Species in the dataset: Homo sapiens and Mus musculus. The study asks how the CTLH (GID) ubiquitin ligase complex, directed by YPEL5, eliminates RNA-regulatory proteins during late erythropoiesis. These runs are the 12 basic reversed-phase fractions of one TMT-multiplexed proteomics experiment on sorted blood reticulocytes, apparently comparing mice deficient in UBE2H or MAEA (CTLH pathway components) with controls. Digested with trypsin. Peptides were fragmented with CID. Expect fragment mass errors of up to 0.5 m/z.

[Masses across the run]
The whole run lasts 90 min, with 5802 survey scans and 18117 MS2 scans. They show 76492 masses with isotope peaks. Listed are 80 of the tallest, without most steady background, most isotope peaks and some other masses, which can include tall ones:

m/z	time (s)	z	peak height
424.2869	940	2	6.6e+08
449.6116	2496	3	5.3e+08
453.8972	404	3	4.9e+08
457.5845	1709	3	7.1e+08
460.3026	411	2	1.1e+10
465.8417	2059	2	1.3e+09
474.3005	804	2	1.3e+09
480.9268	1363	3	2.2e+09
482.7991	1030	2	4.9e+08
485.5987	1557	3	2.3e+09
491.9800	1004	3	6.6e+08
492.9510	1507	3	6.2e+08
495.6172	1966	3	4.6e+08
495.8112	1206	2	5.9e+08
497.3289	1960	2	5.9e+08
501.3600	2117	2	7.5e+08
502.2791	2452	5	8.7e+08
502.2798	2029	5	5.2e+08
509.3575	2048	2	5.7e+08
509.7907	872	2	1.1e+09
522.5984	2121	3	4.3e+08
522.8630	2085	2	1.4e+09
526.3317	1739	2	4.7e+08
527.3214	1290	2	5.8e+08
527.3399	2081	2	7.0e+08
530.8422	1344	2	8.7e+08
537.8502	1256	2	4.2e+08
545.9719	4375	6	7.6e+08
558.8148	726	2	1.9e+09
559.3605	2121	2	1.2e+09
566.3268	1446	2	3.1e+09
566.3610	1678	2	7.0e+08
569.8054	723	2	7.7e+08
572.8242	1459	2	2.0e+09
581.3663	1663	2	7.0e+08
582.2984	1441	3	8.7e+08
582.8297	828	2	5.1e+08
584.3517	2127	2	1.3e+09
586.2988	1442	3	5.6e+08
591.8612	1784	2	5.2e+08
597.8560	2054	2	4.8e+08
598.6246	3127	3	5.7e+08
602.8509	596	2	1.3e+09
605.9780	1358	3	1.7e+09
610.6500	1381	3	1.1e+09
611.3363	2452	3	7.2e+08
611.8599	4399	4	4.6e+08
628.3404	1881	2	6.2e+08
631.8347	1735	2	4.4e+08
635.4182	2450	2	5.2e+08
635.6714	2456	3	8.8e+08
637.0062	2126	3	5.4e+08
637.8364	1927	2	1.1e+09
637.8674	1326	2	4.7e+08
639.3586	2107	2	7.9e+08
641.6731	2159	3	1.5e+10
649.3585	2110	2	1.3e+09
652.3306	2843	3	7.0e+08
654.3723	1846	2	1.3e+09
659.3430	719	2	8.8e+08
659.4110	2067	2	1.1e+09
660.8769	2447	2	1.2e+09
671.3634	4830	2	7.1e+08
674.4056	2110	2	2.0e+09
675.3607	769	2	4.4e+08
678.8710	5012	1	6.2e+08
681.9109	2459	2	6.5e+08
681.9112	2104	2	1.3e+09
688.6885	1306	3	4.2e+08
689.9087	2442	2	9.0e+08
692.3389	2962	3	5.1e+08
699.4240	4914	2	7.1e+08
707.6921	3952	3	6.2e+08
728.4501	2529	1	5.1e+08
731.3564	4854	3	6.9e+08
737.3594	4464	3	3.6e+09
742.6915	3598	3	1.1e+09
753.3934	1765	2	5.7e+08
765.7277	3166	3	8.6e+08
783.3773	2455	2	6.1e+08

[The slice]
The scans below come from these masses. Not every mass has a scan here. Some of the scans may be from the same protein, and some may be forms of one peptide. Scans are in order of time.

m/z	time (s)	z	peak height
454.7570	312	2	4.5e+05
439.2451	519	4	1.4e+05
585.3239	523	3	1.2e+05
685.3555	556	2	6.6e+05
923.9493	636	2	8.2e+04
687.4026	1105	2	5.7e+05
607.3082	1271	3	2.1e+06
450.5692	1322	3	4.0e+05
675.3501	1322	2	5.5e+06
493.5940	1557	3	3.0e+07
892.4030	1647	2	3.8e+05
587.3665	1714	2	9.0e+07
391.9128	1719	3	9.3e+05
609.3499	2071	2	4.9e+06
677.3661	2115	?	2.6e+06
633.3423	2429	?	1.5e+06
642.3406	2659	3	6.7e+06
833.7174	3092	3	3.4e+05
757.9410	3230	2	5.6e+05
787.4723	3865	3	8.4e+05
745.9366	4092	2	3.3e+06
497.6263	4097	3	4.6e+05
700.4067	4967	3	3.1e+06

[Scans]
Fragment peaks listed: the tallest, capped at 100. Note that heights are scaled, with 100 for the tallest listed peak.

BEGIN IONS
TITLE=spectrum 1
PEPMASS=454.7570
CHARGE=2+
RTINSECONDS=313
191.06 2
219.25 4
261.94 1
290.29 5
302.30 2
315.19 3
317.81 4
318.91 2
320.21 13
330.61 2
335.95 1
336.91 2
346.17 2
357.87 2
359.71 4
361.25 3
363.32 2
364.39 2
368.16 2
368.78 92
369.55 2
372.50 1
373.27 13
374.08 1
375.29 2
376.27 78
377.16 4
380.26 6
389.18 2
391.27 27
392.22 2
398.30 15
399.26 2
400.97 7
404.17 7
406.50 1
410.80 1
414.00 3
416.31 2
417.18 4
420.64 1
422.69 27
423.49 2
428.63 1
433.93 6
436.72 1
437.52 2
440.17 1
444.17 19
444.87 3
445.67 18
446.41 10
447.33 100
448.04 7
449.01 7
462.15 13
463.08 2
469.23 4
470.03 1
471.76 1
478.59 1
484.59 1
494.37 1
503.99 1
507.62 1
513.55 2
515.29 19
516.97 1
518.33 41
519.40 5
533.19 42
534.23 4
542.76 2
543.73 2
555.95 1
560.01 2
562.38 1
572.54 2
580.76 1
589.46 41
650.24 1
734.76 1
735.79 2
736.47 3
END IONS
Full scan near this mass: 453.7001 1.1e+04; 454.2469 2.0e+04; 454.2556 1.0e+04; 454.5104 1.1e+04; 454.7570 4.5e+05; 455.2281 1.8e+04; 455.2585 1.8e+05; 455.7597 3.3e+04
Peptide call: TAM(+15.99)AAAK(+229.16) - firm
Source protein: Large ribosomal subunit protein eL24 (Rpl24, Q8BP67)
Identified fragments: {"320.21": "b3", "368.78": "y5++", "373.27": "b4-H2O", "374.08": "b4-H2O 13C", "376.27": "y1", "377.16": "y1 13C", "391.27": "b4", "392.22": "b4 13C", "444.17": "b5-H2O", "445.67": "parent-H2O++", "447.33": "y2", "462.15": "b5", "463.08": "b5 13C", "515.29": "b6-H2O", "518.33": "y3", "519.40": "y3 13C", "533.19": "b6", "534.23": "b6 13C", "589.46": "y4", "736.47": "y5"}

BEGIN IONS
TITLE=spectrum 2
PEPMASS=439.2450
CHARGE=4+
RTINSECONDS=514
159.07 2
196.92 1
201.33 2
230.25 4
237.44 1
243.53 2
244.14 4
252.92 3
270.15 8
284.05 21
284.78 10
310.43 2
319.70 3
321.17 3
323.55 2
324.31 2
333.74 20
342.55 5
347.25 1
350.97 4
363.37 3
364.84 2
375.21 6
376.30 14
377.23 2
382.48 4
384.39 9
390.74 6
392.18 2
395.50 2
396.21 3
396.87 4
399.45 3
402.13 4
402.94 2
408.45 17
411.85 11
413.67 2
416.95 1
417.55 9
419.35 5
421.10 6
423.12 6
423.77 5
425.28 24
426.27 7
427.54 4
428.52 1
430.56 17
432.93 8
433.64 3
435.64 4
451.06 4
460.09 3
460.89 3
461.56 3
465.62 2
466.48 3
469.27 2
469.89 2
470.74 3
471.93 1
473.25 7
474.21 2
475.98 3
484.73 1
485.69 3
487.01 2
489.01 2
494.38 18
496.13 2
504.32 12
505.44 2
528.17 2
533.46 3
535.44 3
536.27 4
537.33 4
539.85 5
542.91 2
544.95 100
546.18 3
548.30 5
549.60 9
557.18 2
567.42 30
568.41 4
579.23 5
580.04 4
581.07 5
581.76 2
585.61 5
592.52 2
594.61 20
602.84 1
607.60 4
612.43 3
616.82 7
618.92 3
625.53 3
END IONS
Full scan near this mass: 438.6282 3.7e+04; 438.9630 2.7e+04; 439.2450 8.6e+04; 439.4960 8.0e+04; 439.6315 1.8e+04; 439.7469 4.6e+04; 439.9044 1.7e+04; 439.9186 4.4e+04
Peptide call: (+229.16)-LSHVTGDSSHQK(+229.16) - firm
Source protein: Centrosomal protein of 135 kDa (Cep135, Q6P5D4)
Identified fragments: {"333.74": "b4++", "376.30": "y1", "377.23": "y1 13C", "384.39": "b5++", "408.45": "y5++", "430.56": "b2", "494.38": "y7++", "504.32": "y2", "505.44": "y2 13C", "544.95": "y8++", "567.42": "b3", "568.41": "b3 13C", "594.61": "y9++"}

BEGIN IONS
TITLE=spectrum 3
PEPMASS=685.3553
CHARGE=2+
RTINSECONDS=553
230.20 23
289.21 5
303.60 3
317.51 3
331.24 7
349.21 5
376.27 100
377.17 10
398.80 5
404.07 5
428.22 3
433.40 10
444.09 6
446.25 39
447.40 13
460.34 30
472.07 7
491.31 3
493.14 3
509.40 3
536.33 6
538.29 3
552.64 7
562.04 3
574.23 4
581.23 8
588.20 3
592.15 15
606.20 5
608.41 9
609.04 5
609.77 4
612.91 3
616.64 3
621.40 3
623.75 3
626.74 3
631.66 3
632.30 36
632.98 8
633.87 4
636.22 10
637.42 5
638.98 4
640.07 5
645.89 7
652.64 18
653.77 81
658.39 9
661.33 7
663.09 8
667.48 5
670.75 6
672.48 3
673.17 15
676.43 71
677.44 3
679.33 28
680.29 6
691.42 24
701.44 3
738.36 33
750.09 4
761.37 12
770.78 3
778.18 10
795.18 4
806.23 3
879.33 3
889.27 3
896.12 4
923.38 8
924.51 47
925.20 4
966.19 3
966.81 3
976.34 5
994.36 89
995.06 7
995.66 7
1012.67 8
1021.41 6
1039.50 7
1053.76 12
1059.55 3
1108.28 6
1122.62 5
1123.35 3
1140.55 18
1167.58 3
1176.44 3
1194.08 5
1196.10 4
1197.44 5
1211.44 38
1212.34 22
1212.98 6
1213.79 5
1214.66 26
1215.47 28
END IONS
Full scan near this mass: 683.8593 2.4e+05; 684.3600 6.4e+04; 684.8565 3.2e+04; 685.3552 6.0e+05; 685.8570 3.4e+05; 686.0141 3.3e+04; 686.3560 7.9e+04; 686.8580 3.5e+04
Peptide call: (+229.16)-SSC(+57.02)DVTDK(+229.16) - firm
Source protein: Interferon alpha/beta receptor 2 (Ifnar2, O35664)
Identified fragments: {"289.21": "a1", "376.27": "y1 or a2", "491.31": "y2", "536.33": "a3", "592.15": "y3", "661.33": "b4-H2O", "676.43": "parent-H2O++", "679.33": "b4", "680.29": "b4 13C", "691.42": "y4", "778.18": "b5", "879.33": "b6", "976.34": "b7-H2O", "994.36": "b7", "1053.76": "y7"}

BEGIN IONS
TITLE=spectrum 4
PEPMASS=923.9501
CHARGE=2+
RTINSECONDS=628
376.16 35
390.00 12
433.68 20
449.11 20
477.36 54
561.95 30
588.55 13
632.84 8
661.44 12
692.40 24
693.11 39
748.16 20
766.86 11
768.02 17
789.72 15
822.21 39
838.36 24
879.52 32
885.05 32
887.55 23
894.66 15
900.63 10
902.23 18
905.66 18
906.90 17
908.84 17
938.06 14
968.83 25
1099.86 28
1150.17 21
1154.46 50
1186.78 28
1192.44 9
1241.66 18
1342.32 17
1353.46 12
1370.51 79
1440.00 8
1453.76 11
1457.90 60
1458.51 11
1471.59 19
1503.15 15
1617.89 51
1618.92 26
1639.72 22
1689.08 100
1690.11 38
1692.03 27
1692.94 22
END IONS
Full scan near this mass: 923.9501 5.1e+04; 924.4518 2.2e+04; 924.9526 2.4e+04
Peptide call: (+229.16)-C(+57.02)SPSSYNESETK(+229.16) - firm
Source protein: Kinesin-1 heavy chain (Kif5b, Q61768)
Identified fragments: {"376.16": "y1", "390.00": "b1", "449.11": "a2", "477.36": "y2", "661.44": "b4", "693.11": "y4", "748.16": "b5", "822.21": "y5", "1154.46": "b8", "1186.78": "y8", "1241.66": "b9", "1353.46": "b10-NH3 or y10-NH3", "1370.51": "y10 or b10", "1457.90": "y11", "1471.59": "b11"}

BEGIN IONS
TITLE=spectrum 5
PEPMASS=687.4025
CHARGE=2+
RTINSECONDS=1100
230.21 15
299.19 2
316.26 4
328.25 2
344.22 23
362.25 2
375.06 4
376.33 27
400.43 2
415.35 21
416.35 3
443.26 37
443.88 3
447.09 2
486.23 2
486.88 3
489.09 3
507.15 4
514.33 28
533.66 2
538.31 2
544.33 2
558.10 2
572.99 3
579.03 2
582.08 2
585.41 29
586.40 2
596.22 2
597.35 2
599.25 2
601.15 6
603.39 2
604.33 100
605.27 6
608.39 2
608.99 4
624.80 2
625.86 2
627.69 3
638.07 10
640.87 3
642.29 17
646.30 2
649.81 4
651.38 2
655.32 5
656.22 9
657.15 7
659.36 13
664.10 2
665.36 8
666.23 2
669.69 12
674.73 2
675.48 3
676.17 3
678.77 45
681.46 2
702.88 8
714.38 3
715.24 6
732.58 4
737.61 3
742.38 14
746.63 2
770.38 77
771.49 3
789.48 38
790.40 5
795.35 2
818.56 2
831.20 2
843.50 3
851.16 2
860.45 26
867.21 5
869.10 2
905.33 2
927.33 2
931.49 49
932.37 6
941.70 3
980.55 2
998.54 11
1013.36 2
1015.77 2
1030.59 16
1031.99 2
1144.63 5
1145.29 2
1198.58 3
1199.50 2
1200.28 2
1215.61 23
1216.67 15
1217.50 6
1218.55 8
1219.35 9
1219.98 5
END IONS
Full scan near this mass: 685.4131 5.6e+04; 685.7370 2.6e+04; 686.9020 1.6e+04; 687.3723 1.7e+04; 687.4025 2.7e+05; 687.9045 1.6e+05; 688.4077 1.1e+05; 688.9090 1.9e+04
Peptide call: (+229.16)-NVAAGQPMK(+229.16) - firm
Source protein: Ribosome quality control complex subunit NEMF (Nemf, Q8CCP0)
Identified fragments: {"316.26": "a1", "344.22": "b1", "376.33": "y1", "415.35": "a2", "443.26": "b2", "486.23": "a3", "514.33": "b3", "585.41": "b4", "604.33": "y3", "605.27": "y3 13C", "642.29": "b5", "678.77": "parent-H2O++", "714.38": "y4-H2O", "770.38": "b6", "771.49": "b6 13C", "789.48": "y5", "790.40": "y5 13C", "843.50": "y6-NH3", "860.45": "y6", "931.49": "y7", "932.37": "y7 13C", "998.54": "b8", "1030.59": "y8"}

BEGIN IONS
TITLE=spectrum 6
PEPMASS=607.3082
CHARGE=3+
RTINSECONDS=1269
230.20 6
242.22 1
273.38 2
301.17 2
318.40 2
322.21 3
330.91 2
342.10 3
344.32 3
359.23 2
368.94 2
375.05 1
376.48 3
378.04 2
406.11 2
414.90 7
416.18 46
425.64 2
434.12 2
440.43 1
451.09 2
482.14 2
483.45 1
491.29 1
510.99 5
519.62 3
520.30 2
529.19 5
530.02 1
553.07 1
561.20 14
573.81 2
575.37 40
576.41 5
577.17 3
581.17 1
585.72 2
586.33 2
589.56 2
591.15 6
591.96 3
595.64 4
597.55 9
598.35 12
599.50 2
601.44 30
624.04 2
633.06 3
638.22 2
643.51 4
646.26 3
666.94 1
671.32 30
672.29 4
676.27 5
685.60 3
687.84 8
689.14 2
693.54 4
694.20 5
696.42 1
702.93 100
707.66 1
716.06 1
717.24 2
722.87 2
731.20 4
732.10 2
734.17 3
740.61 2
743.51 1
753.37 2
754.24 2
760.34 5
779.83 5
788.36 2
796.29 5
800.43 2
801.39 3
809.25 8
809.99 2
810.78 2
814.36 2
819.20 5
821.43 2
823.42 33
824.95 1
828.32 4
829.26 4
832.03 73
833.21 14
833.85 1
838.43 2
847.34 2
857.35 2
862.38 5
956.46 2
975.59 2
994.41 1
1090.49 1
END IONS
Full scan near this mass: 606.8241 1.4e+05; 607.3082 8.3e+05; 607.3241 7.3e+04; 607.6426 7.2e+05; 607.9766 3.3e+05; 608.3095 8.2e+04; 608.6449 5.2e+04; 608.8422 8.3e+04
Peptide call: (+229.16)-ADLNQGIGEPQSPSR + a sodium ion in place of a proton (+21.982 Da) (site open) - good
Source protein: EF-hand domain-containing protein D2 (Efhd2, Q9D8Y0)
Identified fragments: {"301.17": "b1", "359.23": "y3", "416.18": "b2", "529.19": "b3", "530.02": "b3 13C", "575.37": "b9++", "601.44": "parent-H2O+++", "643.51": "b4", "646.26": "y12++", "671.32": "y6", "672.29": "y6 13C", "687.84": "b11++", "702.93": "y13++", "753.37": "b5-H2O", "760.34": "y14++", "823.42": "b14++", "828.32": "b6"}

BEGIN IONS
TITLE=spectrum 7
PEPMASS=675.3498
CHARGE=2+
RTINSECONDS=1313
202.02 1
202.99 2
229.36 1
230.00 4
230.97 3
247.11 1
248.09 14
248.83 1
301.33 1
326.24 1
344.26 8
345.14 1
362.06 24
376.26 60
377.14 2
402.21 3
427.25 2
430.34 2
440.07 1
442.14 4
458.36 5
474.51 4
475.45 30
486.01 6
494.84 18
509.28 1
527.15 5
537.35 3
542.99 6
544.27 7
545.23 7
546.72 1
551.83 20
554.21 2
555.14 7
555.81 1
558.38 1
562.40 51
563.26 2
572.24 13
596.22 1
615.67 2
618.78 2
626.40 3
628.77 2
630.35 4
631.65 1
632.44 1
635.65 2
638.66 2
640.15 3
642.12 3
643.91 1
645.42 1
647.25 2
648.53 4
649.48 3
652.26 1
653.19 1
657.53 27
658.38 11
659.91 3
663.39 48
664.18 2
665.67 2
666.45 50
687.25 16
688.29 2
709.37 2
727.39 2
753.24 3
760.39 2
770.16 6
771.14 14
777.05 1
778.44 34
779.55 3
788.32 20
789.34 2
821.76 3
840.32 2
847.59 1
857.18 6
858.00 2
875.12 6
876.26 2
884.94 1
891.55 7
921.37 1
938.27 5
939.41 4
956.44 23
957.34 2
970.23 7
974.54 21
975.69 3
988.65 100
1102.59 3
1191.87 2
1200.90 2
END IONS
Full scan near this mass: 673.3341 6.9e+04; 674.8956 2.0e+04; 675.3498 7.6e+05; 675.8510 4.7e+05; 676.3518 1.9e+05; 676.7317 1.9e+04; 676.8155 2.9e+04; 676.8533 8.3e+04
Peptide call: C(+57.02)SNPLDTSVK(+229.16) - firm
Source protein: CTP synthase 1 (Ctps1, P70698)
Identified fragments: {"230.00": "b2-H2O", "248.09": "b2", "362.06": "b3", "376.26": "y1", "377.14": "y1 13C", "442.14": "b4-NH3", "458.36": "y2-NH3", "475.45": "y2", "494.84": "y7++", "551.83": "y8++", "555.14": "b5-NH3", "562.40": "y3", "563.26": "y3 13C", "572.24": "b5", "663.39": "y4", "666.45": "parent-H2O++", "687.25": "b6", "688.29": "b6 13C", "778.44": "y5", "779.55": "y5 13C", "788.32": "b7", "789.34": "b7 13C", "891.55": "y6", "956.44": "b9-H2O", "974.54": "b9", "975.69": "b9 13C", "988.65": "y7", "1102.59": "y8"}

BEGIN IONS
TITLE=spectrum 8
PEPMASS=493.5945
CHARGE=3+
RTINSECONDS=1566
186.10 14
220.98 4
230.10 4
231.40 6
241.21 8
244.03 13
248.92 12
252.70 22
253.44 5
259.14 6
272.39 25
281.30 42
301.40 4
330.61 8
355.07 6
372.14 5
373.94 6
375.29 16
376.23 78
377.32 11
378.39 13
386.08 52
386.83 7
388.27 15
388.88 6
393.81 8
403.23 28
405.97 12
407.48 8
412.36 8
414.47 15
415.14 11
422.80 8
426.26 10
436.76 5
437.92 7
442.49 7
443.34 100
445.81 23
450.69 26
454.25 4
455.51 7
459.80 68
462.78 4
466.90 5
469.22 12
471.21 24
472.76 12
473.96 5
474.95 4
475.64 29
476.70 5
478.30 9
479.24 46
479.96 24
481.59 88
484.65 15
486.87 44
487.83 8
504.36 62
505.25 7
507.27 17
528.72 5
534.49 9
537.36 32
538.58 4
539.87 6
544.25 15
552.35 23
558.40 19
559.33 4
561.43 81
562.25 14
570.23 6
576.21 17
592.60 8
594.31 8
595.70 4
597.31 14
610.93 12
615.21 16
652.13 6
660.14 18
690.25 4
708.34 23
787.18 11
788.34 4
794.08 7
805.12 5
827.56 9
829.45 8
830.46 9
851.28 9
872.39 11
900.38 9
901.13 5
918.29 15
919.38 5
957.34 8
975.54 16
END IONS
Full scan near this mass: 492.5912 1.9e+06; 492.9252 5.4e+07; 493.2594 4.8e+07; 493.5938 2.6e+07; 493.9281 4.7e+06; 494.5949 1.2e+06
Peptide call: EEFTSGGPLGQK(+229.16) - firm
Source protein: Platelet-activating factor acetylhydrolase IB subunit beta (Pafah1b1, P63005)
Identified fragments: {"241.21": "b2-H2O", "252.70": "y2++", "259.14": "b2", "281.30": "y3++", "376.23": "y1", "377.32": "y1 13C", "403.23": "b8++", "415.14": "y6++", "443.34": "y7++", "459.80": "b9++", "479.24": "b10-H2O++ or a4", "486.87": "y8++", "504.36": "y2", "505.25": "y2 13C", "507.27": "b4", "537.36": "y9++", "552.35": "b11++", "561.43": "y3", "562.25": "y3 13C", "594.31": "b5", "610.93": "y10++", "708.34": "b7", "975.54": "b10"}

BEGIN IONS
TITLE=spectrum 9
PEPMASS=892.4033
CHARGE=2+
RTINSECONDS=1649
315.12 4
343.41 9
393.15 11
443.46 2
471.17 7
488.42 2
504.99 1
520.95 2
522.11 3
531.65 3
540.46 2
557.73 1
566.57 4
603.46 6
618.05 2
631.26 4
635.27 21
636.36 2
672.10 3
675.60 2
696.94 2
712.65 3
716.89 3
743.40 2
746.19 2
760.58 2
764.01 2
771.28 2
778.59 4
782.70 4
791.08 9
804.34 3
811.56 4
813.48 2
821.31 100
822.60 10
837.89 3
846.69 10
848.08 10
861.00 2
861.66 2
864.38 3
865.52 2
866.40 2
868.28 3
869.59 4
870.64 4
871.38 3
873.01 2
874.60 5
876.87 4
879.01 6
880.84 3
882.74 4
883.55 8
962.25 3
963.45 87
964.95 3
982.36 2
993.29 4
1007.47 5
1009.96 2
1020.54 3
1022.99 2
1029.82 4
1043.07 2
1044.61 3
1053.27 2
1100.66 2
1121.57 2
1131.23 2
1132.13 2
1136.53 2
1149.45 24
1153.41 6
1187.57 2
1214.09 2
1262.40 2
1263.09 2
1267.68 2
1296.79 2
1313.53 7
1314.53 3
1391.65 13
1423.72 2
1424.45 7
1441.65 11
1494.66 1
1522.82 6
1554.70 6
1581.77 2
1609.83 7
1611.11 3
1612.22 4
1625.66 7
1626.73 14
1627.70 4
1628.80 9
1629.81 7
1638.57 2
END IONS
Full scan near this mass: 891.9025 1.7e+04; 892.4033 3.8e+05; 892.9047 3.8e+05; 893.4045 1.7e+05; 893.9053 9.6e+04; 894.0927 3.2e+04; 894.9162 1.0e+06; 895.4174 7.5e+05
Peptide call: (+229.16)-LQC(+57.02)C(+57.02)GDGELEMSR - firm
Source protein: Proteasome activator complex subunit 4 (Psme4, Q5SSW2)
Identified fragments: {"315.12": "a1", "343.41": "b1", "393.15": "y3", "471.17": "b2", "522.11": "y4", "631.26": "b3", "635.27": "y5", "636.36": "y5 13C", "791.08": "b4", "804.34": "y7-NH3", "821.31": "y7", "848.08": "b5", "883.55": "parent-H2O++", "963.45": "b6", "993.29": "y9", "1020.54": "b7", "1149.45": "b8", "1153.41": "y10", "1313.53": "y11", "1314.53": "y11 13C", "1391.65": "b10", "1424.45": "y12-NH3", "1441.65": "y12", "1609.83": "b12"}

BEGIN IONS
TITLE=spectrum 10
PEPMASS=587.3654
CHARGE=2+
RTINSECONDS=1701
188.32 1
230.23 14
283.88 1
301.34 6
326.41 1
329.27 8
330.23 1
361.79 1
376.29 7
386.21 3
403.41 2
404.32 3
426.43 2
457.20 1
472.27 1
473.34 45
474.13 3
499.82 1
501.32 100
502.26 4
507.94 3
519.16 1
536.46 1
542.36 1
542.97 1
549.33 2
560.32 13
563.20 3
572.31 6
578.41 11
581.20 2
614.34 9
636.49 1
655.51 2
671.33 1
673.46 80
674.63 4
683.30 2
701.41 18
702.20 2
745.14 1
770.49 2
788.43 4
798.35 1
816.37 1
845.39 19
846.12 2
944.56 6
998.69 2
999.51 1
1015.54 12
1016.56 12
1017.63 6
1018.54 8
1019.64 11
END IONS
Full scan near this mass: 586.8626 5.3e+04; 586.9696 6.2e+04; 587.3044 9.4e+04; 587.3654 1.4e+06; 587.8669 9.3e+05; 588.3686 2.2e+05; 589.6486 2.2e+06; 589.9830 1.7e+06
Peptide call: (+229.16)-VGDLSPK(+229.16) - firm
Source protein: SEC14-like protein 2 (Sec14l2, Q99J08) (or a close relative)
Identified fragments: {"301.34": "a1", "329.27": "b1", "376.29": "y1", "386.21": "b2", "473.34": "y2 or a3", "501.32": "b3", "502.26": "b3 13C", "560.32": "y3", "578.41": "parent-H2O++", "614.34": "b4", "673.46": "y4", "674.63": "y4 13C", "683.30": "b5-H2O", "701.41": "b5", "788.43": "y5", "845.39": "y6"}

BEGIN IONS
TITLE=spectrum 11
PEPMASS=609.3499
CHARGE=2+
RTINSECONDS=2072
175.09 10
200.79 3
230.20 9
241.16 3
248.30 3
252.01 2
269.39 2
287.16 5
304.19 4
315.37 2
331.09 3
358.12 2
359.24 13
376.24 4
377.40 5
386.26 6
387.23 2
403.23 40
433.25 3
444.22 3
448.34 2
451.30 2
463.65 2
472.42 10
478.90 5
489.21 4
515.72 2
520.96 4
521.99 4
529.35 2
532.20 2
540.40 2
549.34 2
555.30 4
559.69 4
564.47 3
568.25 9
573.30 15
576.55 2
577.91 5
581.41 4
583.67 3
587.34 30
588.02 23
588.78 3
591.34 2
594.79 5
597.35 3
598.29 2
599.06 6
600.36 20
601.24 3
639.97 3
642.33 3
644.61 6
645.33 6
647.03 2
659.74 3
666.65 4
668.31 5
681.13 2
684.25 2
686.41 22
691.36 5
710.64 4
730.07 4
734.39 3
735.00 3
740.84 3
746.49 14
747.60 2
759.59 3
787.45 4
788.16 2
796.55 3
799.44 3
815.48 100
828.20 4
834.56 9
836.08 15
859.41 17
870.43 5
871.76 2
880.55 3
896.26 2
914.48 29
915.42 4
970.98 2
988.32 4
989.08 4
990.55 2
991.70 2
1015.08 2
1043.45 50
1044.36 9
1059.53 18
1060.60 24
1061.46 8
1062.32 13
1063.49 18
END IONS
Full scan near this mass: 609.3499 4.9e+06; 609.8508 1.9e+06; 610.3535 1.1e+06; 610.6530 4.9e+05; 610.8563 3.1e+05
Peptide call: (+229.16)-ELTLEVER - firm
Source protein: Centrosomal protein of 135 kDa (Cep135, Q6P5D4)
Identified fragments: {"175.09": "y1", "287.16": "y2-NH3", "304.19": "y2", "359.24": "b1", "403.23": "y3", "444.22": "a2", "472.42": "b2", "532.20": "y4", "555.30": "b3-H2O", "573.30": "b3", "600.36": "parent-H2O++", "645.33": "y5", "668.31": "b4-H2O", "686.41": "b4", "746.49": "y6", "747.60": "y6 13C", "787.45": "a5", "815.48": "b5", "859.41": "y7", "914.48": "b6", "915.42": "b6 13C", "1043.45": "b7", "1044.36": "b7 13C"}

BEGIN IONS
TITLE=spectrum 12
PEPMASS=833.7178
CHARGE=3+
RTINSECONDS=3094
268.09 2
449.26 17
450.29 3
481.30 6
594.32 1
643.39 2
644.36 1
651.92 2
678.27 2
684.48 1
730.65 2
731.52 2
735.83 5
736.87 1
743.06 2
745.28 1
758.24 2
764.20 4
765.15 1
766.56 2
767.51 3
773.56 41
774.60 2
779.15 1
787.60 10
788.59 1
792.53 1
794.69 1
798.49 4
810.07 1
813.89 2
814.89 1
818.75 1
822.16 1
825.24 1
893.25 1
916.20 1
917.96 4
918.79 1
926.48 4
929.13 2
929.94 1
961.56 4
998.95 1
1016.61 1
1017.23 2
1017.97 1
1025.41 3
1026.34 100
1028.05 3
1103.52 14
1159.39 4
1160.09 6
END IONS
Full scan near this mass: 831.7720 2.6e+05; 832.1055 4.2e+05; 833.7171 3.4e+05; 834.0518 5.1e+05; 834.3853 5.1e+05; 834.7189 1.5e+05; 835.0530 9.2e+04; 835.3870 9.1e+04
Peptide call: (+229.16)-YNSHMVPEDGTLTC(+57.02)SEPGIY - firm
Source protein: SEC14-like protein 2 (Sec14l2, Q99J08)
Identified fragments: {"449.26": "y4", "450.29": "y4 13C", "481.30": "b6++", "787.60": "b12++", "917.96": "b14++", "926.48": "y8", "1026.34": "b16++"}

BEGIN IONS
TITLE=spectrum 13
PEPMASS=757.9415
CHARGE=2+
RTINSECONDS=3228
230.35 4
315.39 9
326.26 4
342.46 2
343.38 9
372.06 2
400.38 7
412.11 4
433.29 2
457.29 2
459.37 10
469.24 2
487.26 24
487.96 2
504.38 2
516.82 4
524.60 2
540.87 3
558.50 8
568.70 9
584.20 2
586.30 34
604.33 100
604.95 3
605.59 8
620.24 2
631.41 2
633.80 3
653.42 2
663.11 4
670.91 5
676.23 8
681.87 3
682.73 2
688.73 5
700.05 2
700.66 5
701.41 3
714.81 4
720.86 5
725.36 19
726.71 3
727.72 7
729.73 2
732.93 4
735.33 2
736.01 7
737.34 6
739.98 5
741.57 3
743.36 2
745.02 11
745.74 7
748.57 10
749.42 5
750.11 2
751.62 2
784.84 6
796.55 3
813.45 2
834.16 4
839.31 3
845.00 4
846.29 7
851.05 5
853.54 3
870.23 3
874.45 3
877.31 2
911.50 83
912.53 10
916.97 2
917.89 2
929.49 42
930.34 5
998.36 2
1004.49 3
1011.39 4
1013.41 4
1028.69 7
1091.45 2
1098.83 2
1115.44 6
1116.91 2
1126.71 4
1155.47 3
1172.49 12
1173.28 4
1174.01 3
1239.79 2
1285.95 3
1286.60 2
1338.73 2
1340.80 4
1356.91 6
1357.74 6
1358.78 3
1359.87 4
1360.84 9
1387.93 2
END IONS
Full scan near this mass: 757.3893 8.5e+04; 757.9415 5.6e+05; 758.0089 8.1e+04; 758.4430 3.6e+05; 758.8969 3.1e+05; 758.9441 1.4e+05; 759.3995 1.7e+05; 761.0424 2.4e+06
Peptide call: (+229.16)-LGSVPLDSQLTR - firm
Source protein: Cytosolic Fe-S cluster assembly factor NUBP2 (Nubp2, Q9R061)
Identified fragments: {"315.39": "a1", "343.38": "b1", "400.38": "b2", "459.37": "a3", "469.24": "b3-H2O", "487.26": "b3", "558.50": "y10++ or a4", "586.30": "b4", "604.33": "y5", "796.55": "b6", "911.50": "b7", "912.53": "b7 13C", "929.49": "y8", "930.34": "y8 13C", "1028.69": "y9", "1115.44": "y10", "1126.71": "b9", "1172.49": "y11", "1239.79": "b10", "1340.80": "b11"}

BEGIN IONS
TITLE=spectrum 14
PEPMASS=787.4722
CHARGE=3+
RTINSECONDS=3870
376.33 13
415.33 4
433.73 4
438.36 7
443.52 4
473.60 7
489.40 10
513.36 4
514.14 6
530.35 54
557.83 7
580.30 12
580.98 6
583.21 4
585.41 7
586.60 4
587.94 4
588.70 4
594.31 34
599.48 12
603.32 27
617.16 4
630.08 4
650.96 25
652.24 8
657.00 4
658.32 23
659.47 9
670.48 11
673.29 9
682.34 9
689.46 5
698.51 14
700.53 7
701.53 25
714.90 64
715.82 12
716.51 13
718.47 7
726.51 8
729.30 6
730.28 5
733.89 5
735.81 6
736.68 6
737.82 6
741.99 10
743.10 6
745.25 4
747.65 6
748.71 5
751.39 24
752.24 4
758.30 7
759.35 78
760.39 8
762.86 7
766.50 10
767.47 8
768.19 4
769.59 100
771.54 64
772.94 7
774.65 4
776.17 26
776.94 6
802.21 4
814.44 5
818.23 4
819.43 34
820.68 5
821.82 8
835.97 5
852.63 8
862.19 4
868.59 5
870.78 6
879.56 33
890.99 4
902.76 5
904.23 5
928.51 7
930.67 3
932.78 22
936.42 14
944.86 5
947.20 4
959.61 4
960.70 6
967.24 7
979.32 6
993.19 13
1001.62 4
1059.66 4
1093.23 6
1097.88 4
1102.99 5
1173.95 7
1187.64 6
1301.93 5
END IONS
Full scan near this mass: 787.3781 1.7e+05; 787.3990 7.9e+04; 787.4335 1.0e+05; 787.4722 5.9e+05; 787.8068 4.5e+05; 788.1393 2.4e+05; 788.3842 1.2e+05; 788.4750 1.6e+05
Peptide call: (+229.16)-K(+229.16)ETELQLQLTDNLK(+229.16) - firm
Source protein: FK506-binding protein 15 (Fkbp15, Q6P9Q6)
Identified fragments: {"376.33": "y1", "489.40": "y2", "530.35": "b5++", "594.31": "b6++", "603.32": "y3", "650.96": "b7++", "698.51": "b2-H2O", "701.53": "y4-NH3", "714.90": "b8++", "716.51": "b2", "718.47": "y4", "771.54": "b9++", "819.43": "y5", "879.56": "b11++", "932.78": "y6", "936.42": "b12++", "993.19": "b13++", "1059.66": "b5", "1187.64": "b6", "1301.93": "y9"}

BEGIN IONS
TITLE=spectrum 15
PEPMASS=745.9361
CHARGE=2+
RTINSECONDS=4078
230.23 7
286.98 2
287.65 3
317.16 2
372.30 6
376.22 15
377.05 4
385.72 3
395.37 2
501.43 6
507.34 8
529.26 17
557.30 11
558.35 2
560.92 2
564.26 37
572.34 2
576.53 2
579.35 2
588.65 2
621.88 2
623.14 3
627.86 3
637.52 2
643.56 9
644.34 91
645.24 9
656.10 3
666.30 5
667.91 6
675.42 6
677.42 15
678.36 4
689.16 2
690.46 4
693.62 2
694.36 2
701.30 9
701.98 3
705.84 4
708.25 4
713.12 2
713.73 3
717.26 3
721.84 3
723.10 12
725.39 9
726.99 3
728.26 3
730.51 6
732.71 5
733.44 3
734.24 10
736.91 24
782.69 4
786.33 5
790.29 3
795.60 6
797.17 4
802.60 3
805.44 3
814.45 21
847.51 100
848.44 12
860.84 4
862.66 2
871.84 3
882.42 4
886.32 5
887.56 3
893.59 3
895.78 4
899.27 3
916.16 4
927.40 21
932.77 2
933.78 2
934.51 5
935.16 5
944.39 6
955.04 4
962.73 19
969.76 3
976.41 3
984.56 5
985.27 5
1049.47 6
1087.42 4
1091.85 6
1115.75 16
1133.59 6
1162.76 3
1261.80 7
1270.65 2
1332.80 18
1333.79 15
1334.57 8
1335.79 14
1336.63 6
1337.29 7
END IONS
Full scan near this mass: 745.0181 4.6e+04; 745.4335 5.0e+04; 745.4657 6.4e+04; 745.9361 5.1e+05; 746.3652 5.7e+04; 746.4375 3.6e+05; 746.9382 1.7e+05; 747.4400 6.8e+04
Peptide call: (+229.16)-GLEDGLLGMK(+229.16) - firm
Source protein: FK506-binding protein 15 (Fkbp15, Q6P9Q6)
Identified fragments: {"372.30": "a2", "376.22": "y1", "377.05": "y1 13C", "507.34": "y2", "529.26": "b3", "564.26": "y3", "644.34": "b4", "645.24": "b4 13C", "677.42": "y4", "678.36": "y4 13C", "701.30": "b5", "736.91": "parent-H2O++", "814.45": "b6", "847.51": "y6", "848.44": "y6 13C", "927.40": "b7", "962.73": "y7", "984.56": "b8", "1115.75": "b9"}

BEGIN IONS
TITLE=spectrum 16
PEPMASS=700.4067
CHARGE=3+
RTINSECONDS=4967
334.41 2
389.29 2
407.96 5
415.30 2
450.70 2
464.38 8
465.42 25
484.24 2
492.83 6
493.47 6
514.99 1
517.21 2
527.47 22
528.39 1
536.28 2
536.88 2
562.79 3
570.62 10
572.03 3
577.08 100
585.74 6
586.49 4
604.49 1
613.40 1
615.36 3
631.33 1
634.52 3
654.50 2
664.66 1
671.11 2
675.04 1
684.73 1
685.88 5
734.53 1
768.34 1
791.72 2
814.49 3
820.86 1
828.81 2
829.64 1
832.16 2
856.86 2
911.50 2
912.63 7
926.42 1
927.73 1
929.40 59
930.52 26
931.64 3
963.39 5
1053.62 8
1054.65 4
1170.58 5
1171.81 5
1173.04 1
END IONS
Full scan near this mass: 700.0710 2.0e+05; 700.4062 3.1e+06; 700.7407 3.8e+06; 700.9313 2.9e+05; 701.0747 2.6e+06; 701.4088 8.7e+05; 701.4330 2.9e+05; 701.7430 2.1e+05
Peptide call: (+229.16)-LAGVPFLGSVPLDSQLTR - firm
Source protein: Cytosolic Fe-S cluster assembly factor NUBP2 (Nubp2, Q9R061)
Identified fragments: {"465.42": "y8++", "527.47": "b9-H2O++", "570.62": "b4", "577.08": "b10-H2O++", "585.74": "b10++", "911.50": "y8-H2O", "912.63": "b16++", "929.40": "y8", "930.52": "y8 13C", "1053.62": "b9-H2O", "1054.65": "b9-H2O 13C", "1170.58": "b10"}

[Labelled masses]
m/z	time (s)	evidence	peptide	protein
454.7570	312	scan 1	TAM(+15.99)AAAK(+229.16)	Rpl24
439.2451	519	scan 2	(+229.16)-LSHVTGDSSHQK(+229.16)	Cep135
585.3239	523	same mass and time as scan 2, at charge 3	(+229.16)-LSHVTGDSSHQK(+229.16)	Cep135
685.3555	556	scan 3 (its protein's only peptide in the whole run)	(+229.16)-SSC(+57.02)DVTDK(+229.16)	Ifnar2 (rests on one peptide)
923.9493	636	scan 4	(+229.16)-C(+57.02)SPSSYNESETK(+229.16)	Kif5b
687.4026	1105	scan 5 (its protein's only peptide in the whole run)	(+229.16)-NVAAGQPMK(+229.16)	Nemf (rests on one peptide)
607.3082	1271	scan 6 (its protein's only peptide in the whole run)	(+229.16)-ADLNQGIGEPQSPSR and a sodium ion in place of a proton (+21.982 Da), position not fixed by the fragments	Efhd2 (rests on one peptide)
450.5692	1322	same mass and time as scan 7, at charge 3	C(+57.02)SNPLDTSVK(+229.16)	Ctps1
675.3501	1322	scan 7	C(+57.02)SNPLDTSVK(+229.16)	Ctps1
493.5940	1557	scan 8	EEFTSGGPLGQK(+229.16)	Pafah1b1
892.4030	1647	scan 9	(+229.16)-LQC(+57.02)C(+57.02)GDGELEMSR	Psme4
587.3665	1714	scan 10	(+229.16)-VGDLSPK(+229.16)	Sec14l2 (or a close relative)
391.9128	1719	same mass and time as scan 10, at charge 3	(+229.16)-VGDLSPK(+229.16)	Sec14l2 (or a close relative)
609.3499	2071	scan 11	(+229.16)-ELTLEVER	Cep135
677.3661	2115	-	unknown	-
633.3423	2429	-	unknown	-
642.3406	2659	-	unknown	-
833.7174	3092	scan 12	(+229.16)-YNSHMVPEDGTLTC(+57.02)SEPGIY	Sec14l2
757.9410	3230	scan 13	(+229.16)-LGSVPLDSQLTR	Nubp2
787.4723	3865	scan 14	(+229.16)-K(+229.16)ETELQLQLTDNLK(+229.16)	Fkbp15
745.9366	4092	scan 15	(+229.16)-GLEDGLLGMK(+229.16)	Fkbp15
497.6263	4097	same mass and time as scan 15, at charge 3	(+229.16)-GLEDGLLGMK(+229.16)	Fkbp15
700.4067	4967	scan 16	(+229.16)-LAGVPFLGSVPLDSQLTR	Nubp2

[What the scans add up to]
- Scans 2 and 11: 2 peptides of Centrosomal protein of 135 kDa (Cep135, Q6P5D4). These scans cover residues 419-426 and 652-663 of its 1140 residues.
- Scans 10 and 12: 2 peptides of SEC14-like protein 2 (Sec14l2, Q99J08). These scans cover residues 5-11 and 342-361 of its 403 residues. 1 of the peptides could also come from a close relative.
- Scans 13 and 16: 2 peptides of Cytosolic Fe-S cluster assembly factor NUBP2 (Nubp2, Q9R061). These scans cover residues 221-238 of its 275 residues.
- Scans 14 and 15: 2 peptides of FK506-binding protein 15 (Fkbp15, Q6P9Q6). These scans cover residues 239-248 and 663-676 of its 1216 residues.